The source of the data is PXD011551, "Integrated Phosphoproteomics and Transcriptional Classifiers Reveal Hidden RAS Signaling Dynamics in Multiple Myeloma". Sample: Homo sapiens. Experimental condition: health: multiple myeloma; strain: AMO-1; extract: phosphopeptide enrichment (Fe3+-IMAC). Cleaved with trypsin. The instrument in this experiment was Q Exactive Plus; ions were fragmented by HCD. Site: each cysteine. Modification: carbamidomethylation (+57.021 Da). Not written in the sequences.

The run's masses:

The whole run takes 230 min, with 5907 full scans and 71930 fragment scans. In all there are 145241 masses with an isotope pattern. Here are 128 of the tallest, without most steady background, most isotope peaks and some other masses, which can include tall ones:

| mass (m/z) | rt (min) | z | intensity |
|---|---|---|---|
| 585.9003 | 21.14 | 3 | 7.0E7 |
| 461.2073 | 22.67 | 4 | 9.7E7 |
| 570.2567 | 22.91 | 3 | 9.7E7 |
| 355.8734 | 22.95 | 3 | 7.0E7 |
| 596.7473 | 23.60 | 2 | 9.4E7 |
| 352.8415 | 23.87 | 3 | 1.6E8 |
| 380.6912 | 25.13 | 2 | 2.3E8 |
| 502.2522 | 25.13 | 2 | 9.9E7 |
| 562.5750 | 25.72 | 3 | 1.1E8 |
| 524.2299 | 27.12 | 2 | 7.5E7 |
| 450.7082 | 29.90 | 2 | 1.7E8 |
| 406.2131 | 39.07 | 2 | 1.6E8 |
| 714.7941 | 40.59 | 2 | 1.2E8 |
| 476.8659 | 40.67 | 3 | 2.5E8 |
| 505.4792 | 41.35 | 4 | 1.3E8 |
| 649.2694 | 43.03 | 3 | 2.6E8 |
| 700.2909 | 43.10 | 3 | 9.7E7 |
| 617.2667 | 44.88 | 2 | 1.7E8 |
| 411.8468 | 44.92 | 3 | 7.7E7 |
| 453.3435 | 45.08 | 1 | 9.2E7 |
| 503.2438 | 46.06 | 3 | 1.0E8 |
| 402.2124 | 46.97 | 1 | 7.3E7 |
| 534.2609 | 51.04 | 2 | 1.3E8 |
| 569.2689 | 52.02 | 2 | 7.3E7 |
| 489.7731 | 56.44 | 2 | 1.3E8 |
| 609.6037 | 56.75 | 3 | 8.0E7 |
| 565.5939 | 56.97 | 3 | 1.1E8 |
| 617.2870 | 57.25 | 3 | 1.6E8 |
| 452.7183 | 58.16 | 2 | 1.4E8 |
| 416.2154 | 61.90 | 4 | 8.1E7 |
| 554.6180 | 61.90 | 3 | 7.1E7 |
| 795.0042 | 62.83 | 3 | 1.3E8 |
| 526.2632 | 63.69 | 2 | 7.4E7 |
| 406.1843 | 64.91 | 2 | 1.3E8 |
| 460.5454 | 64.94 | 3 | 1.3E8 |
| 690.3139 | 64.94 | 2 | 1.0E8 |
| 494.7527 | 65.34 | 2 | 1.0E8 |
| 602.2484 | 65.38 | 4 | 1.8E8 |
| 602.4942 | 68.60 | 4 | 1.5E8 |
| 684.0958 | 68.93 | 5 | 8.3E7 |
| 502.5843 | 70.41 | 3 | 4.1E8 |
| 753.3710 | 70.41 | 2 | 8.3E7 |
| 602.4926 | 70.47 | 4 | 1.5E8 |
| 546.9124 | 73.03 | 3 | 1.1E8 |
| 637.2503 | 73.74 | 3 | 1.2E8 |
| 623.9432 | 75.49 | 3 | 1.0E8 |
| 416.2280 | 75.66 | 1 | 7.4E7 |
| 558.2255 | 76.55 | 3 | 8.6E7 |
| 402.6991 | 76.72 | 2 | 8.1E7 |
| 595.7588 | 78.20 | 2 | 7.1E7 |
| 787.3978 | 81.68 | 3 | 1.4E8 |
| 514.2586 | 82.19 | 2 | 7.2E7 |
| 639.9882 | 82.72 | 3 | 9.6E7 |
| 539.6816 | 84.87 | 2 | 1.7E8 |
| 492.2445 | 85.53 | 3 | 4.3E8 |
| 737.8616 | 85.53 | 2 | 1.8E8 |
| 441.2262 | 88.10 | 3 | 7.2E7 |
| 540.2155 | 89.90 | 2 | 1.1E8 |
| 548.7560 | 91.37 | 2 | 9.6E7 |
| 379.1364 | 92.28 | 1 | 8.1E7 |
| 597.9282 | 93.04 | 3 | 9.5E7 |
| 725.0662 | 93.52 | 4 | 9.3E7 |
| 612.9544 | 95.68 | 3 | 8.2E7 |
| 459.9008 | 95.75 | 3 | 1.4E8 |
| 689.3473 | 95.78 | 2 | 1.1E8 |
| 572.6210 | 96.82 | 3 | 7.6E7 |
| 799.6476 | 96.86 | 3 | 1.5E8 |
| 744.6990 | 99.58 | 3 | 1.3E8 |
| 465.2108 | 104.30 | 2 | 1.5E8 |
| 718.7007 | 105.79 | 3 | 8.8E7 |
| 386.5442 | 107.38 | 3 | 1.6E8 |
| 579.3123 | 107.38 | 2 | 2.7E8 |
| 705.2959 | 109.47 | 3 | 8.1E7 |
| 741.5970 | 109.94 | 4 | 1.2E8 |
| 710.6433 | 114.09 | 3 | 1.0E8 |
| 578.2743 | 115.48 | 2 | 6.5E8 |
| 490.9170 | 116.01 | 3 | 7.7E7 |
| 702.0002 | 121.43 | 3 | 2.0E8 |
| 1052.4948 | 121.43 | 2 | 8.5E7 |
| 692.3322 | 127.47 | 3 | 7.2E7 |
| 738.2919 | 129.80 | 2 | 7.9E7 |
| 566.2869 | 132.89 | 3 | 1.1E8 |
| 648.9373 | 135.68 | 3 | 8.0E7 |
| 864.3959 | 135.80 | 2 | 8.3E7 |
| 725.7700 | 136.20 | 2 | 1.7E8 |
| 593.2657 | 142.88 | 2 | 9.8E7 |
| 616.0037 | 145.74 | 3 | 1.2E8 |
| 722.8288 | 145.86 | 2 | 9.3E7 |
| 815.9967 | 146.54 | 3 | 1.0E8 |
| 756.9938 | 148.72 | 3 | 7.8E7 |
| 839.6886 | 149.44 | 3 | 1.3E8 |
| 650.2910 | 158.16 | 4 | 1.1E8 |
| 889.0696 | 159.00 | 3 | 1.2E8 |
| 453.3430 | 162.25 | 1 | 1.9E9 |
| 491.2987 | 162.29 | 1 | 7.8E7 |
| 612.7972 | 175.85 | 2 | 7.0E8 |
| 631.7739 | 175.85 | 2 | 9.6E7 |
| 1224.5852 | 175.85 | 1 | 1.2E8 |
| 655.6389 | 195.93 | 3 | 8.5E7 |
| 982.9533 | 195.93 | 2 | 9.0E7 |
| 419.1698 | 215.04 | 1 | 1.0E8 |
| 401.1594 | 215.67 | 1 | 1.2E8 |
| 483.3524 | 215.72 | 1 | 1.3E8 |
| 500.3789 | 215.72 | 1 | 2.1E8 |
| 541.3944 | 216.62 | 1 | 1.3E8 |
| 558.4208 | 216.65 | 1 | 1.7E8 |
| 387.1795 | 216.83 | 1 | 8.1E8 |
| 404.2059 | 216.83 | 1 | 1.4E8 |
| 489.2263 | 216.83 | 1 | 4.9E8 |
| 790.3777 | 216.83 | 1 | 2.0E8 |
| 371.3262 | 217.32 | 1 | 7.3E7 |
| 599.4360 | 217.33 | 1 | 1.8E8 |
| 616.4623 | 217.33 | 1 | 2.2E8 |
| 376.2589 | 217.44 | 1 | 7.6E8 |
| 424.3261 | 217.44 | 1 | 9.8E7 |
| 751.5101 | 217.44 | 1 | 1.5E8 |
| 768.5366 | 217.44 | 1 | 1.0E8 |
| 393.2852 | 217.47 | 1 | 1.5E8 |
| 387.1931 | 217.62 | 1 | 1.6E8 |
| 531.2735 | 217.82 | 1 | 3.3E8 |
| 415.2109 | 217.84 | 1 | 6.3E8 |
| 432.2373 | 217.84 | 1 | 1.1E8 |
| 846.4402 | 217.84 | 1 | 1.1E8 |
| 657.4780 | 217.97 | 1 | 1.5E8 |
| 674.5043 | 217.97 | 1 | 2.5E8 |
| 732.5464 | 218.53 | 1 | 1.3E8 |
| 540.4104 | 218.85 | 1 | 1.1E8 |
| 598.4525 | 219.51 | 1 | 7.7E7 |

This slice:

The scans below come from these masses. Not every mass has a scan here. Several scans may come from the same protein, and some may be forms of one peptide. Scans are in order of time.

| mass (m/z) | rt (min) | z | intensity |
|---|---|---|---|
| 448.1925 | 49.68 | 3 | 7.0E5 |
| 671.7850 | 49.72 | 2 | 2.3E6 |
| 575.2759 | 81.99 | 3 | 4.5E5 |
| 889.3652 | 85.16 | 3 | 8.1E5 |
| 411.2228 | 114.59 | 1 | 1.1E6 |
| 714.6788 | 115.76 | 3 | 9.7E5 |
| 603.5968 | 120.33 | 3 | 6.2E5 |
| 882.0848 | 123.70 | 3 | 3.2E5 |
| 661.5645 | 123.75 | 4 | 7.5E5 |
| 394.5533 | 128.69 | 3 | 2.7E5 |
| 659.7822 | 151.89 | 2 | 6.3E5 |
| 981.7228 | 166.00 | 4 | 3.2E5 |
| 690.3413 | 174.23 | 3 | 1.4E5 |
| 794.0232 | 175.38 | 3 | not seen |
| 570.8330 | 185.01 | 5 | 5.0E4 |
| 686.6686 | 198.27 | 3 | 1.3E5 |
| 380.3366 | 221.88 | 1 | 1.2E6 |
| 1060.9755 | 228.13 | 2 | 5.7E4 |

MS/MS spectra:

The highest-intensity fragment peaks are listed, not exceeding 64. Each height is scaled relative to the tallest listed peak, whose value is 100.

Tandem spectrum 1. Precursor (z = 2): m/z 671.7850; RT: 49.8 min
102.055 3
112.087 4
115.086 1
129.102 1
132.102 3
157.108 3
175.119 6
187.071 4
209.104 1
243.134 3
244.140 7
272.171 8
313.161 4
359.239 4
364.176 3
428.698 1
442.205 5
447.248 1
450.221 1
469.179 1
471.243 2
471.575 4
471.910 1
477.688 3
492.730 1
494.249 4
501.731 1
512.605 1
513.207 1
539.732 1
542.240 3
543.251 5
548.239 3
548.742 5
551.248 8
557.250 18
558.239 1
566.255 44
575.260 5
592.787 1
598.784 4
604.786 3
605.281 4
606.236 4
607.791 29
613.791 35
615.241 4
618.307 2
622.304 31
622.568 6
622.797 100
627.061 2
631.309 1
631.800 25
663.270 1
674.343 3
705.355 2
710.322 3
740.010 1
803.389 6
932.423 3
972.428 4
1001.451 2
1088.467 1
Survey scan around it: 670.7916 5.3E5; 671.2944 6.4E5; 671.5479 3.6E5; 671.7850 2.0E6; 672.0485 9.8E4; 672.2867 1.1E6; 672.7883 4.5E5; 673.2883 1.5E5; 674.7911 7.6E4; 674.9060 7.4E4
Matched peaks: y1 (132.102), y6 (674.343), y7 (803.389), y8 (932.423), b2 (244.140), b7^2+ (477.688), b8^2+ (513.207), b10^2+ (606.236), y2-H2O (243.134), y9-H3PO4 (1001.451), y10-H3PO4 (1088.467), b3-H3PO4 (313.161), b4-H3PO4 (442.205), b6-H3PO4^2+ (364.176), b7-H3PO4^2+ (428.698), b7-NH3^2+ (469.179), b9-H3PO4^2+ (492.730), b10-H3PO4^2+ (557.250), precursor-H3PO4^2+ (622.797), precursor-NH3^2+ (663.270), immonium E (102.055), immonium R-NH3 (112.087)
Best hit: RSS[Phospho]EEREAGEI (prob. 0.95)
Source protein: Putative RNA-binding protein Luc7-like 2 (LUC7L2, Q9Y383)

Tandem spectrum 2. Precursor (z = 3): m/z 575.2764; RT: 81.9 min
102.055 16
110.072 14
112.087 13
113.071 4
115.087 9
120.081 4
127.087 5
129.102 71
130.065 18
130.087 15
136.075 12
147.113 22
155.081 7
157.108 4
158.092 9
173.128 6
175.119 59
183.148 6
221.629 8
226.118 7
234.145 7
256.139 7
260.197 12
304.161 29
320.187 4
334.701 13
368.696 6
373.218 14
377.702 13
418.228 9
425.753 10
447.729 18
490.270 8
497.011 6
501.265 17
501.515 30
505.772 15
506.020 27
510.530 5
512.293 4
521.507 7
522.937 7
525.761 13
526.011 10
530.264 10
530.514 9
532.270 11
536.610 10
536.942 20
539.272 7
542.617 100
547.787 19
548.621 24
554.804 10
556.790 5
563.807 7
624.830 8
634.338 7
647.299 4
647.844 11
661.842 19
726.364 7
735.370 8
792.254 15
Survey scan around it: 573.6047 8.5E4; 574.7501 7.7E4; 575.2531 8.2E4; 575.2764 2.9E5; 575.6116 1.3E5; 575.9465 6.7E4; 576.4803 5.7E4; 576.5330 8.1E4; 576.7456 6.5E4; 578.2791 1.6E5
Matched peaks: y1 (175.119), y2 (304.161), y4 (532.270), y5 (647.299), b4 (512.293), b5^2+ (334.701), y1-H2O (157.108), y1-NH3 (158.092), y12-H3PO4^2+ (735.370), b2-NH3^2+ (127.087), b7-H3PO4^2+ (425.753), b8-H3PO4^2+ (490.270), b8-H2O^2+ (530.264), b9-H3PO4^2+ (547.787), b11-H3PO4^2+ (661.842), b12-H3PO4^2+ (726.364), precursor-H3PO4^3+ (542.617), immonium E (102.055), immonium R-NH3 (112.087)
Best hit: RLQNRIS[Phospho]EDVEER (prob. 0.99)
Source protein: Microfibrillar-associated protein 1 (MFAP1, P55081)

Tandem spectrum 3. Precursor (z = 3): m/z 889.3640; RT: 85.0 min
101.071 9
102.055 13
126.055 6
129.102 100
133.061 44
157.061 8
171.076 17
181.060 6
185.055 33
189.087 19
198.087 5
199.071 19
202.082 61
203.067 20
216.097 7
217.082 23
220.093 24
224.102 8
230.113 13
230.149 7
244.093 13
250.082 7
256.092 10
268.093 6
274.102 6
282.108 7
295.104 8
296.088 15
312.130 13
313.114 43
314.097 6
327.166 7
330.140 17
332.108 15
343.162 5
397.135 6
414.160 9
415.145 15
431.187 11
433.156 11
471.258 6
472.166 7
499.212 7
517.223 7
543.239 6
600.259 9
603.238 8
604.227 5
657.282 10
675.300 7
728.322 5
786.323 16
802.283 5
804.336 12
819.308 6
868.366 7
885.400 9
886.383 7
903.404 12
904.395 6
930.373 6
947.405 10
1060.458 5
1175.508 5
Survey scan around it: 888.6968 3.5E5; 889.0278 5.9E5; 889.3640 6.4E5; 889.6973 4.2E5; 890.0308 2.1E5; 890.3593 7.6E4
Matched peaks: y1 (133.061), y2 (220.093), b2 (217.082), b3 (332.108), b4 (433.156), b6 (675.300), b7 (804.336), b8 (903.404), b11 (1175.508), y2-H2O (202.082), y2-NH3 (203.067), y3-H2O (330.140), y4-H2O (431.187), y6-H2O (603.238), y8-H3PO4 (819.308), y9-H3PO4 (947.405), b2-H2O (199.071), b3-H2O (314.097), b4-H2O (415.145), b5-H2O (543.239), b6-H2O (657.282), b7-H2O (786.323), b8-H2O (885.400), b8-NH3 (886.383), a1 (102.055), a2 (189.087), int(QS-H2O) (198.087), int(QS) (216.097), int(TQ) (230.113), int(TK) (230.149), int(NE) (244.093), int(GDT-H2O) (256.092), int(GDT) (274.102), int(NEV) (343.162), int(KNEV) (471.258), immonium Q (101.071)
Best hit: ESDTKNEVNGTSEDIKS[Phospho]EGDTQSN with an M+2 precursor (prob. 0.40); or ESDTKNEVNGTSEDIKSEGDT[Phospho]QSN with an M+2 precursor (prob. 0.35); or ESDTKNEVNGTS[Phospho]EDIKSEGDTQSN with an M+2 precursor (prob. 0.10); or something unlisted (prob. 0.15)
Too few site-determining ions to place the modification firmly.
Source protein: Luc7-like protein 3 (LUC7L3, O95232)

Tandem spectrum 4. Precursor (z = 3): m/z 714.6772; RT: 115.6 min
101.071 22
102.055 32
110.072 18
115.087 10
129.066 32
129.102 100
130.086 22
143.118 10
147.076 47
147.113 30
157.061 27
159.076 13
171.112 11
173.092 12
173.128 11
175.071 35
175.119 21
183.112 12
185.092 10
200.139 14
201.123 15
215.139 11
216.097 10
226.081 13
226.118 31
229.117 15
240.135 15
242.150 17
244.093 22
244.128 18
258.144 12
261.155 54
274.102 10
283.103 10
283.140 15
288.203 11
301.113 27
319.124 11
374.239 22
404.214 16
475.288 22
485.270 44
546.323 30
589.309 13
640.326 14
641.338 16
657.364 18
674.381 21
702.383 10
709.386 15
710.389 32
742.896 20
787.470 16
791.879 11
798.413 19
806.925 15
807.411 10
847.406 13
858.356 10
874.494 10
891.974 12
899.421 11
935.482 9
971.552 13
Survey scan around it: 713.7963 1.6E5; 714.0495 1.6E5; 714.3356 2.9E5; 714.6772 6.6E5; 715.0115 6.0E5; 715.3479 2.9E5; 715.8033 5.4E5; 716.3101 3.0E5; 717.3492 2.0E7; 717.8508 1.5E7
Matched peaks: y1 (147.113), y2 (261.155), y3 (374.239), y4 (475.288), y5 (546.323), y6 (674.381), y7 (787.470), y8 (874.494), y9 (971.552), y14^2+ (791.879), b2 (175.071), b4 (319.124), y1-H2O (129.102), y1-NH3 (130.086), y2-NH3 (244.128), y14-H3PO4^2+ (742.896), y15-H3PO4^2+ (806.925), y15-NH3^2+ (847.406), y17-H3PO4^2+ (891.974), y18-H3PO4^2+ (935.482), b2-H2O (157.061), b3-H2O (244.093), b4-H2O (301.113), a2 (147.076), int(GL-CO) (143.118), int(GL) (171.112), int(AT) (173.092), int(SI-CO) (173.128), int(SI-H2O) (183.112), int(PS) (185.092), int(SI) (201.123), int(TL) (215.139), int(SGL-H2O) (240.135), int(LQ) (242.150), int(SGL) (258.144), immonium Q (101.071)
Best hit: SSSGLQS[Phospho]SRSNPSIQATLNK (prob. 0.35); or SSSGLQSSRS[Phospho]NPSIQATLNK (prob. 0.35); or SSSGLQSS[Phospho]RSNPSIQATLNK (prob. 0.25)
Too few site-determining ions to place the modification firmly.
Source protein: CREB-regulated transcription coactivator 3 (CRTC3, Q6UUV7)

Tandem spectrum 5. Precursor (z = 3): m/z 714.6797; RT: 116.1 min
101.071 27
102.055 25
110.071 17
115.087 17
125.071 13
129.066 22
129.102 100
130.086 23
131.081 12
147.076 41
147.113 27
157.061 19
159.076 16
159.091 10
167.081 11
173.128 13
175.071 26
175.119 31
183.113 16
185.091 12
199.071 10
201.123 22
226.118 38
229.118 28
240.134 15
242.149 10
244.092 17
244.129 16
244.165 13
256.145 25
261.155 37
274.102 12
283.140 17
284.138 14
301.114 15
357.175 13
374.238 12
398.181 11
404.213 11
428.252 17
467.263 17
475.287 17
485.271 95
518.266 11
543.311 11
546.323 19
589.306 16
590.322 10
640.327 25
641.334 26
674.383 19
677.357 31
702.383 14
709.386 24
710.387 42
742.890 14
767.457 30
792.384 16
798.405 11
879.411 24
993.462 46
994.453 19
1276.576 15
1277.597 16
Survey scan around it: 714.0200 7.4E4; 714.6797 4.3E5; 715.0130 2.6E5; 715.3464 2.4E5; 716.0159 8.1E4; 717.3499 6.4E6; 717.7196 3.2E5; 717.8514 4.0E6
Matched peaks: y1 (147.113), y2 (261.155), y2^2+ (131.081), y3 (374.238), y4 (475.287), y5 (546.323), y6 (674.383), b2 (175.071), y1-H2O (129.102), y1-NH3 (130.086), y2-NH3 (244.129), y14-H3PO4^2+ (742.890), b2-H2O (157.061), b3-H2O (244.092), b4-H2O (301.114), a2 (147.076), immonium Q (101.071)
Best hit: SSSGLQSSRSNPS[Phospho]IQATLNK (prob. 0.50); or SSSGLQSSRS[Phospho]NPSIQATLNK (prob. 0.15); or SSSGLQS[Phospho]SRSNPSIQATLNK (prob. 0.15); or SSSGLQSS[Phospho]RSNPSIQATLNK (prob. 0.10)
Too few site-determining ions to place the modification firmly.
Source protein: CREB-regulated transcription coactivator 3 (CRTC3, Q6UUV7)

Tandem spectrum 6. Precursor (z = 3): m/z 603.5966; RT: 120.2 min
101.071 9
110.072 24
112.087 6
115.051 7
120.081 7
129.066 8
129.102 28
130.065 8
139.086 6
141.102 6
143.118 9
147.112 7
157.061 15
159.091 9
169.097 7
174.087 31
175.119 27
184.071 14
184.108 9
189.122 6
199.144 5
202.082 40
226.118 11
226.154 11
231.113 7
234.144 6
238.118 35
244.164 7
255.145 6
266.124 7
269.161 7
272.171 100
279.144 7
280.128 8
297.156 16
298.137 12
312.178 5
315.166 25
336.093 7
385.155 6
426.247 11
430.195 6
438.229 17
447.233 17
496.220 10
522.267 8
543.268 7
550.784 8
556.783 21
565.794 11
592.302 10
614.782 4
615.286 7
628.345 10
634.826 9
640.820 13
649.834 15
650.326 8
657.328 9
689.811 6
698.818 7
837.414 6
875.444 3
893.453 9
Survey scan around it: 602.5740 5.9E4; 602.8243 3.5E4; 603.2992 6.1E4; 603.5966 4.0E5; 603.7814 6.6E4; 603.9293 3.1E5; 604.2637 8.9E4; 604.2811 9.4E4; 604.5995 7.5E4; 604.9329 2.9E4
Matched peaks: y1 (175.119), y2 (272.171), y8^2+ (496.220), b2 (202.082), b3 (315.166), y2-NH3 (255.145), y6-H3PO4 (628.345), y8-H3PO4 (893.453), y8-H3PO4^2+ (447.233), y11-H3PO4^2+ (614.782), y13-H3PO4^2+ (698.818), b2-H2O (184.071), b3-H2O (297.156), b3-NH3 (298.137), a2 (174.087), int(PA-CO) (141.102), int(PA) (169.097), int(HQ) (266.124), int(PAS[Phospho]) (336.093), immonium Q (101.071), immonium H (110.072), immonium R-NH3 (112.087)
Best hit: NSLPAS[Phospho]PAHQLSSS[Phospho]PR (prob. 0.60); or NSLPAS[Phospho]PAHQLS[Phospho]SSPR (prob. 0.20); or NSLPAS[Phospho]PAHQLSS[Phospho]SPR (prob. 0.10)
Too few site-determining ions to place the modification firmly.
Source protein: Histone-lysine N-methyltransferase, H3 lysine-79 specific (DOT1L, Q8TEK3)

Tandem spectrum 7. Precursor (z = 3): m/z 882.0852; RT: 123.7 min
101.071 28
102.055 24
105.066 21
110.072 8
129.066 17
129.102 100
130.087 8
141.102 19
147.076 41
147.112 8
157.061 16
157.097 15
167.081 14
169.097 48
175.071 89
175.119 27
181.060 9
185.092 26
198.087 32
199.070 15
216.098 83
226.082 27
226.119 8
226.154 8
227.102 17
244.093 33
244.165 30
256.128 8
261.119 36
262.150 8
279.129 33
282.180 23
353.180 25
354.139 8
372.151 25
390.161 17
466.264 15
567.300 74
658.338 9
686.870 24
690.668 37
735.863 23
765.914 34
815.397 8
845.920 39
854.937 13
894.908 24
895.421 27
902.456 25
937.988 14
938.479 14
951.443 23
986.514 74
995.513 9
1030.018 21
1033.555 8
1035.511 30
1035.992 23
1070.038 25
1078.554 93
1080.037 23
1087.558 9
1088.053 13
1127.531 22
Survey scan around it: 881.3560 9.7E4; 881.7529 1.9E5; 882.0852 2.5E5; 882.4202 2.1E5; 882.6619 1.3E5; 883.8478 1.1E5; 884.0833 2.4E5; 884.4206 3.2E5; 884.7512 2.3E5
Matched peaks: y1 (175.119), y2 (262.150), y5 (567.300), y13^2+ (735.863), y16^2+ (894.908), y17^2+ (951.443), y19^2+ (1035.511), y21^2+ (1127.531), b2 (175.071), b4 (390.161), y13-H3PO4^2+ (686.870), y15-H3PO4^2+ (765.914), y16-H3PO4^2+ (845.920), y17-H3PO4^2+ (902.456), y18-H3PO4^2+ (937.988), y19-H3PO4^2+ (986.514), y20-H3PO4^2+ (1030.018), y21-H3PO4^2+ (1078.554), b2-H2O (157.061), b3-H2O (244.093), b4-H2O (372.151), a2 (147.076), int(PA-CO) (141.102), int(PS-CO) (157.097), int(PS-H2O) (167.081), int(PA) (169.097), int(PS) (185.092), int(SQ-H2O) (198.087), int(SQ) (216.098), int(QP) (226.119), int(SPA) (256.128), int(PAI) (282.180), int(PSPA) (353.180), int(PSPAI) (466.264), immonium Q (101.071), immonium H (110.072)
Best hit: SSSQPSPAICSAPATLTPRS[Phospho]PHASR with an M+1 precursor (prob. 0.75); or SSSQPSPAICSAPATLT[Phospho]PRSPHASR with an M+1 precursor (prob. 0.20); or SSSQPSPAICSAPAT[Phospho]LTPRSPHASR with an M+1 precursor (prob. 0.05)
Too few site-determining ions to place the modification firmly.
Source protein: Adrenocortical dysplasia protein homolog (ACD, Q96AP0)

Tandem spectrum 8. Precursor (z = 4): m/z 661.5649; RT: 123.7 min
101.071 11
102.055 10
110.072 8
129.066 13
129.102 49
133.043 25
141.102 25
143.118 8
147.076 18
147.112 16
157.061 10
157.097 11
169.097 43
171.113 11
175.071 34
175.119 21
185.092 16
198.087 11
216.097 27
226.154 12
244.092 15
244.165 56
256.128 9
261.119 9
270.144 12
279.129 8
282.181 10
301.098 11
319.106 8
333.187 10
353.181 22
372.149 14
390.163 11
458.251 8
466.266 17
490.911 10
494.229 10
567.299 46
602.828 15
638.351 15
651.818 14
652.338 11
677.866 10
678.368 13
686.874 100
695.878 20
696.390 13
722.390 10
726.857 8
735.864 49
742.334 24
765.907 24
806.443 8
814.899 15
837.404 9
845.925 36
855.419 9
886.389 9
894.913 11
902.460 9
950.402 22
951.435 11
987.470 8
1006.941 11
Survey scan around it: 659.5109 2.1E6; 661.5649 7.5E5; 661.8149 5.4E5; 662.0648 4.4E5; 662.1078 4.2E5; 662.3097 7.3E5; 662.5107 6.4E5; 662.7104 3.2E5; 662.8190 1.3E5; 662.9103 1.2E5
Matched peaks: y1 (175.119), y3 (333.187), y5 (567.299), y8^2+ (494.229), y11^2+ (651.818), y13^2+ (735.864), y13^3+ (490.911), y15^2+ (814.899), y16^2+ (894.913), b2 (175.071), b4 (390.163), b8 (742.334), b9 (855.419), y11-H3PO4^2+ (602.828), y12-H3PO4^2+ (638.351), y13-H3PO4^2+ (686.874), y13-H2O^2+ (726.857), y14-H3PO4^2+ (722.390), y15-H3PO4^2+ (765.907), y16-H3PO4^2+ (845.925), y17-H3PO4^2+ (902.460), b2-H2O (157.061), b3-H2O (244.092), b4-H2O (372.149), b9-H2O (837.404), a2 (147.076), int(PA-CO) (141.102), int(PS-CO) (157.097), int(PA) (169.097), int(PS) (185.092), int(SQ-H2O) (198.087), int(SQ) (216.097), int(SPA) (256.128), int(PAT) (270.144), int(PAI) (282.181), int(CSA-H2O) (301.098), int(CSA) (319.106), int(PSPA) (353.181), int(PSPAI) (466.266), immonium Q (101.071), immonium H (110.072), immonium C(cam) (133.043)
Best hit: SSSQPSPAICSAPATLTPRS[Phospho]PHASR (prob. 0.80); or SSSQPSPAICSAPATLT[Phospho]PRSPHASR (prob. 0.10); or SSSQPSPAICSAPAT[Phospho]LTPRSPHASR (prob. 0.10)
Too few site-determining ions to place the modification firmly.
Source protein: Adrenocortical dysplasia protein homolog (ACD, Q96AP0)

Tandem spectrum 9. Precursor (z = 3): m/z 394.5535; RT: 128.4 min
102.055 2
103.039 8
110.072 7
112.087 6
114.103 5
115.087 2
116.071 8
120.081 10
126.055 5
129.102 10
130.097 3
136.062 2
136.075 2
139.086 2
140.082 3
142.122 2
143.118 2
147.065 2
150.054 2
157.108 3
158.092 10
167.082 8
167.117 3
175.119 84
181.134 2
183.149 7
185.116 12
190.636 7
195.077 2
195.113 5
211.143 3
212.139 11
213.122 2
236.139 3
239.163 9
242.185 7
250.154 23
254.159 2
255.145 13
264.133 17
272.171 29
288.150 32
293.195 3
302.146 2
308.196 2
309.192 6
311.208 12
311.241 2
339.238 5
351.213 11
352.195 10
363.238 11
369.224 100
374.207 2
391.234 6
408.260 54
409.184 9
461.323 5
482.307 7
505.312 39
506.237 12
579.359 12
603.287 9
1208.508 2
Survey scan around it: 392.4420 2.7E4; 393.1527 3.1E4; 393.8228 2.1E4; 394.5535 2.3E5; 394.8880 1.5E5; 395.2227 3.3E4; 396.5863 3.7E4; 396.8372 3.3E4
Matched peaks: y1 (175.119), y2 (272.171), y3 (369.224), y3^2+ (185.116), y4 (482.307), y5 (579.359), b2 (242.185), b3 (409.184), b4 (506.237), b5 (603.287), b5^2+ (302.146), y1-H2O (157.108), y1-NH3 (158.092), y2-H2O (254.159), y2-NH3 (255.145), y3-H2O (351.213), y3-NH3 (352.195), b3-H3PO4 (311.208), b4-H3PO4 (408.260), b5-H3PO4 (505.312), int(PP-CO) (167.117), int(PL-CO) (183.149), int(PP) (195.113), int(PL) (211.143), int(PPL) (308.196), immonium R-NH3 (112.087)
Best hit: KLS[Phospho]PPPLPPR (prob. 0.99)
Source protein: Phosphatidylinositol 4-phosphate 3-kinase C2 domain-containing subunit beta (PIK3C2B, O00750)

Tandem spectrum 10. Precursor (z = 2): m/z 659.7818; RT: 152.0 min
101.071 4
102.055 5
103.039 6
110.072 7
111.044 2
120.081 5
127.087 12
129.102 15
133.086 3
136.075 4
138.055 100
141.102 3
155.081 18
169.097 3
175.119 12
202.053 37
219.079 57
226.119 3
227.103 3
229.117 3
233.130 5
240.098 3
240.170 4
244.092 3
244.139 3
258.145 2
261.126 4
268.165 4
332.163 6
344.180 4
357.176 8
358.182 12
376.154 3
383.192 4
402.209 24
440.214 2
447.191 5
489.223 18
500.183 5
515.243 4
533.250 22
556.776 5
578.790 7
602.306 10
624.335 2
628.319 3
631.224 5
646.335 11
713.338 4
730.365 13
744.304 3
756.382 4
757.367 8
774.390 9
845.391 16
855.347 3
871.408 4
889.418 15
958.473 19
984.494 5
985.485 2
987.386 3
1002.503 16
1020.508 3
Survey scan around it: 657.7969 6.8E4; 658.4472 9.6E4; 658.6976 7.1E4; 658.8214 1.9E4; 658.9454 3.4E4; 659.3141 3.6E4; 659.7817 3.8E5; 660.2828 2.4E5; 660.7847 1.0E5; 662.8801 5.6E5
Matched peaks: y1 (175.119), y4 (500.183), y5 (631.224), y6 (744.304), y8 (987.386), b2 (219.079), b3 (332.163), b4 (447.191), y2-H3PO4 (244.139), y4-H3PO4 (402.209), y5-H3PO4 (533.250), y6-H3PO4 (646.335), y7-H3PO4 (774.390), y7-NH3 (855.347), y8-H3PO4 (889.418), y9-H3PO4 (1002.503), b2-CH4SO (155.081), b3-CH4SO (268.165), b4-CH4SO (383.192), b6-CH4SO (624.335), int(LDQ) (357.176), int(M[Oxidation]LD) (376.154), immonium Q (101.071)
Best hit: AM[Oxidation]LDQLMGTS[Phospho]R (prob. 0.90); or AM[Oxidation]LDQLMGT[Phospho]SR (prob. 0.05)
Too few site-determining ions to place the modification firmly.
Source protein: Putative RNA-binding protein Luc7-like 2 (LUC7L2, Q9Y383)

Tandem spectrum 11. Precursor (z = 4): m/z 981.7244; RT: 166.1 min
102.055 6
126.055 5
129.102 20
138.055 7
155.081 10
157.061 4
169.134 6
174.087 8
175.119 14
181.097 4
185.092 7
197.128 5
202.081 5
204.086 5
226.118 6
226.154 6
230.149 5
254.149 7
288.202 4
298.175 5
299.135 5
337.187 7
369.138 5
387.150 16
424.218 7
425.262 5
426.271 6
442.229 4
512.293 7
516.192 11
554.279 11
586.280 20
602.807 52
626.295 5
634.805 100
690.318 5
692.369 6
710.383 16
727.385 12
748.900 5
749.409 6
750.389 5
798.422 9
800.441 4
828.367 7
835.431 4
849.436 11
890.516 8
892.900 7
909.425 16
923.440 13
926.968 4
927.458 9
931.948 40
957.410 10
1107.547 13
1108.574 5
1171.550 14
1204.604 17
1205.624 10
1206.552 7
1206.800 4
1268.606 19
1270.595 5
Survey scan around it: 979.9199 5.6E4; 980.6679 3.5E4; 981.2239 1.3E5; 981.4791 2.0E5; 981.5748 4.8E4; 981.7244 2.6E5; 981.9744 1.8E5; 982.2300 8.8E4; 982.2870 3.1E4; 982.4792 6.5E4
Matched peaks: none made
Best hit: none found

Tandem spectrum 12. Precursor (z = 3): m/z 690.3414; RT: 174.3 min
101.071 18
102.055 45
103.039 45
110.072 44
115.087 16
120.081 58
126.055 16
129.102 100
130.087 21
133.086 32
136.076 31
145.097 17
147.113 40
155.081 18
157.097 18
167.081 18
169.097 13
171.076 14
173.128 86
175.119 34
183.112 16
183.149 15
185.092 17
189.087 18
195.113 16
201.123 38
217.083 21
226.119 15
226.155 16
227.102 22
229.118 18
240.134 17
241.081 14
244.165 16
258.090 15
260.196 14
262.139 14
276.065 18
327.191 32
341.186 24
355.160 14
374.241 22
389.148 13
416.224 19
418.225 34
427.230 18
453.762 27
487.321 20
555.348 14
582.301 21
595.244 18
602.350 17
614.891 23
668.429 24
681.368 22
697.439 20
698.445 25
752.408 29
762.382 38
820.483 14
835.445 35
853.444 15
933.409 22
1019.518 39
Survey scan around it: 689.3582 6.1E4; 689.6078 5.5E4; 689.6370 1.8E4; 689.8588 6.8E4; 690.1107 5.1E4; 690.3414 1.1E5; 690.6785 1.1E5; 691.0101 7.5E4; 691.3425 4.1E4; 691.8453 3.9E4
Matched peaks: y1 (147.113), y2 (260.196), y3 (374.241), y4 (487.321), y4^2+ (244.165), y5 (602.350), y6 (762.382), y9 (1019.518), b2 (189.087), b4 (416.224), y1-H2O (129.102), y1-NH3 (130.087), b2-H2O (171.076), b6-H3PO4 (582.301), b7-H3PO4 (681.368), b7-H3PO4^2+ (341.186), b8-H3PO4 (752.408), b9-H3PO4 (853.444), b9-H2O (933.409), b9-H3PO4^2+ (427.230), int(ICD) (389.148)
Best hit: TSRAPS[Phospho]VATVGSICDLNLK (prob. 0.95)
Source protein: Filamin-B (FLNB, O75369)

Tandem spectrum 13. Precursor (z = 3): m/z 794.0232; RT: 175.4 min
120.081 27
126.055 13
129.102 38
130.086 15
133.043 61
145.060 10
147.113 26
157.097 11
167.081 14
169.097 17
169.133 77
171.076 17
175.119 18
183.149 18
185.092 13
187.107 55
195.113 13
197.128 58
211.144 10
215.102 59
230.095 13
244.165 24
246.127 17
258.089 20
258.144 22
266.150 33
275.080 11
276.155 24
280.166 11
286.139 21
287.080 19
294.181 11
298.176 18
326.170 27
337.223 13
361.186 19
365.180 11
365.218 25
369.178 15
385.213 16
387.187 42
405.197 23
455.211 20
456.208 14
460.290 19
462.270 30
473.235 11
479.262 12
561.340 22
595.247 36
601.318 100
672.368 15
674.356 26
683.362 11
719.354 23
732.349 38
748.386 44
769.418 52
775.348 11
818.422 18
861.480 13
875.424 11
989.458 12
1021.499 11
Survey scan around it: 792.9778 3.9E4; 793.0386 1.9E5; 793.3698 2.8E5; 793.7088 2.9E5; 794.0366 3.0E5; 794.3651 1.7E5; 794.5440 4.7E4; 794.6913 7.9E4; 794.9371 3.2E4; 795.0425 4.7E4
Matched peaks: y1 (147.113), y2 (276.155), y3 (405.197), y5 (601.318), y6 (748.386), y8 (1021.499), b2 (145.060), b7 (775.348), y1-H2O (129.102), y1-NH3 (130.086), y2-H2O (258.144), y3-H2O (387.187), y15-H3PO4^2+ (875.424), b3-H2O (287.080), int(PVE) (326.170), int(PVEE) (455.211), int(FPVE) (473.235), immonium F (120.081), immonium C(cam) (133.043)
Best hit: GSCNLSRVDS[Phospho]TTCLFPVEEK with an M+1 precursor (prob. 0.55); or GSCNLSRVDST[Phospho]TCLFPVEEK with an M+1 precursor (prob. 0.25); or GSCNLSRVDSTT[Phospho]CLFPVEEK with an M+1 precursor (prob. 0.15)
Too few site-determining ions to place the modification firmly.
Source protein: Glutamine--fructose-6-phosphate aminotransferase [isomerizing] 1 (GFPT1, Q06210)

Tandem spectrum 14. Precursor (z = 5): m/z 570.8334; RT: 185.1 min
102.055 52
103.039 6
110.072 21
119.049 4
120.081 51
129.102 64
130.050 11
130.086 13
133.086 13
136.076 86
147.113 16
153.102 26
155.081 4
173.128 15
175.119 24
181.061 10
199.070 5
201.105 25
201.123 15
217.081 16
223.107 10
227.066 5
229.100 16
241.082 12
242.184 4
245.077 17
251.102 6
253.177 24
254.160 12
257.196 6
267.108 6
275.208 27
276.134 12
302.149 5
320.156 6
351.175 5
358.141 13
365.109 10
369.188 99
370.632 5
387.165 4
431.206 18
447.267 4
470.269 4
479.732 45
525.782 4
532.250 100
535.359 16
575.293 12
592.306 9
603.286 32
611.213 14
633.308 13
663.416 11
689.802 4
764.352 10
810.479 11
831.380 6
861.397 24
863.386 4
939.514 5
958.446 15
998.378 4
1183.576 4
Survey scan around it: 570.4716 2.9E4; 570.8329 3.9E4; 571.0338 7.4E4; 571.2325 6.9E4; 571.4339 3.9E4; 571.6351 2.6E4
Matched peaks: y1 (147.113), y2 (275.208), y4 (535.359), y5 (663.416), y6 (810.479), y7^2+ (470.269), y9^2+ (592.306), b2 (254.160), b3 (369.188), b4 (532.250), b5 (603.286), b5^2+ (302.149), b7 (831.380), y1-H2O (129.102), y1-NH3 (130.086), y2-H2O (257.196), y8-H2O^2+ (525.782), b3-H2O (351.175), a5 (575.293), int(PM-CO) (201.105), int(DE-CO) (217.081), int(DE-H2O) (227.066), int(PM) (229.100), int(IK) (242.184), int(DE) (245.077), int(FQ) (276.134), int(PME) (358.141), immonium E (102.055), immonium F (120.081), immonium Y (136.076)
Best hit: RPDYAPMES[Phospho]S[Phospho]DEEDEEFQFIKK (prob. 0.99)
Source protein: Microfibrillar-associated protein 1 (MFAP1, P55081)

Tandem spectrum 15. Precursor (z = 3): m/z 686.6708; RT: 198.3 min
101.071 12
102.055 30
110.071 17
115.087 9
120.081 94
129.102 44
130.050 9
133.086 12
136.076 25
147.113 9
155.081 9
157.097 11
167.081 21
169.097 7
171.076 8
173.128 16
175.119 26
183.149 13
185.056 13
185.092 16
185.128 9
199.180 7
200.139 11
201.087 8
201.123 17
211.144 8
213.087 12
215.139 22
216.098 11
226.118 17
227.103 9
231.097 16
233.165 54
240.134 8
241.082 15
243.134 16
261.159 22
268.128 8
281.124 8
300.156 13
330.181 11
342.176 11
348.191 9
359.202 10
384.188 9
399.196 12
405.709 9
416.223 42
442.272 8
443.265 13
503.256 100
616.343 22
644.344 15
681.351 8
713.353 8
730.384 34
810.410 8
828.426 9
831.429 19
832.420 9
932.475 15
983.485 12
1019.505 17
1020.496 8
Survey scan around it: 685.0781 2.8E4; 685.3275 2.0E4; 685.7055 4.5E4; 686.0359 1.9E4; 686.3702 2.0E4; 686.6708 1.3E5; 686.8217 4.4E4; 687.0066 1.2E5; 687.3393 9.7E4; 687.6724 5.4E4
Matched peaks: y1 (175.119), y3 (359.202), y4 (416.223), y5 (503.256), y6 (616.343), y7 (730.384), y8 (831.429), y9 (932.475), y10 (1019.505), b2 (261.159), b3 (348.191), y3-NH3 (342.176), y4-NH3 (399.196), y6-NH3^2+ (300.156), y7-NH3 (713.353), b3-H2O (330.181), b4-H2O (443.265), b6-H3PO4 (644.344), b8-H3PO4 (828.426), a2 (233.165), int(GP) (155.081), int(PS-CO) (157.097), int(PS-H2O) (167.081), int(SL-CO) (173.128), int(PS) (185.092), int(SL) (201.123), int(TN) (216.098), immonium F (120.081)
Best hit: LFSLS[Phospho]NPSLSTTNLSGPSR (prob. 0.50); or LFSLSNPS[Phospho]LSTTNLSGPSR (prob. 0.40); or LFS[Phospho]LSNPSLSTTNLSGPSR (prob. 0.05)
Too few site-determining ions to place the modification firmly.
Source protein: CREB-regulated transcription coactivator 3 (CRTC3, Q6UUV7)

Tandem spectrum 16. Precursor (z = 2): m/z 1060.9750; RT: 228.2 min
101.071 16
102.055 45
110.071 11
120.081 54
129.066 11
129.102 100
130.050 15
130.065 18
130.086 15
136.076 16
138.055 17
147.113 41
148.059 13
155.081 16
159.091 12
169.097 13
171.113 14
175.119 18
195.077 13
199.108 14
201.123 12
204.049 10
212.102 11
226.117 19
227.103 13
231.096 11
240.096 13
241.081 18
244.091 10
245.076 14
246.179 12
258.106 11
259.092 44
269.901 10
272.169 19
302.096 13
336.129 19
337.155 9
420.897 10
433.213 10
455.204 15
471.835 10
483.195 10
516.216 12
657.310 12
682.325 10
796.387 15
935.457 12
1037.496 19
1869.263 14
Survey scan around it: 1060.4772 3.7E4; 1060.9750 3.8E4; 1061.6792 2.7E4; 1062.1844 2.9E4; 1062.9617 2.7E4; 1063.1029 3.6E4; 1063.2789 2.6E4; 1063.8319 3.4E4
Matched peaks: none made
Best hit: no reliable match

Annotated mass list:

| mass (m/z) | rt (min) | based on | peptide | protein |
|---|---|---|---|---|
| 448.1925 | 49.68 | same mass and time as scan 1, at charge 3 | RSS[Phospho]EEREAGEI | LUC7L2 |
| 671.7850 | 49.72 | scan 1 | RSS[Phospho]EEREAGEI | LUC7L2 |
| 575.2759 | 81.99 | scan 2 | RLQNRIS[Phospho]EDVEER | MFAP1 |
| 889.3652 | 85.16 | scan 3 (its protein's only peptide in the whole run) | ESDTKNEVNGTSEDIKS[Phospho]EGDTQSN with an M+2 precursor (site uncertain) | LUC7L3 (rests on one peptide) |
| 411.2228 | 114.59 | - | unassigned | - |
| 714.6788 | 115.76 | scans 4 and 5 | SSSGLQSSRSNPS[Phospho]IQATLNK (site uncertain) | CRTC3 |
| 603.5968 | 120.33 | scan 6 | NSLPAS[Phospho]PAHQLSSS[Phospho]PR (site uncertain) | DOT1L |
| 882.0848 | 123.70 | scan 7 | SSSQPSPAICSAPATLTPRS[Phospho]PHASR with an M+1 precursor (site uncertain) | ACD |
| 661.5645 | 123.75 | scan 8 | SSSQPSPAICSAPATLTPRS[Phospho]PHASR (site uncertain) | ACD |
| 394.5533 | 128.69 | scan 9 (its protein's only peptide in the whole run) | KLS[Phospho]PPPLPPR | PIK3C2B (rests on one peptide) |
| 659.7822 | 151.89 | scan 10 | AM[Oxidation]LDQLMGTS[Phospho]R (site uncertain) | LUC7L2 |
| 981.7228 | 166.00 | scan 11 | unassigned | - |
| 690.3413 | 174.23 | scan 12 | TSRAPS[Phospho]VATVGSICDLNLK | FLNB |
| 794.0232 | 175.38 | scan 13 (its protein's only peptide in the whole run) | GSCNLSRVDS[Phospho]TTCLFPVEEK with an M+1 precursor (site uncertain) | GFPT1 (rests on one peptide) |
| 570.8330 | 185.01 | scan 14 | RPDYAPMES[Phospho]S[Phospho]DEEDEEFQFIKK | MFAP1 |
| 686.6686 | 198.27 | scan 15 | LFSLS[Phospho]NPSLSTTNLSGPSR (site uncertain) | CRTC3 |
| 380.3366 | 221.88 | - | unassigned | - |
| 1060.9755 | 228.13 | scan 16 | unassigned | - |

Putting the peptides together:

- Scans 1 and 10: 2 peptides of Putative RNA-binding protein Luc7-like 2 (LUC7L2, Q9Y383). These scans cover residues 9-19 and 382-392 of its 392 residues.
- Scans 2 and 14: 2 peptides of Microfibrillar-associated protein 1 (MFAP1, P55081). These scans cover residues 44-65 and 88-100 of its 439 residues.
- Scans 4, 5 and 15: 2 peptides of CREB-regulated transcription coactivator 3 (CRTC3, Q6UUV7). These scans cover residues 320-339 and 366-384 of its 619 residues.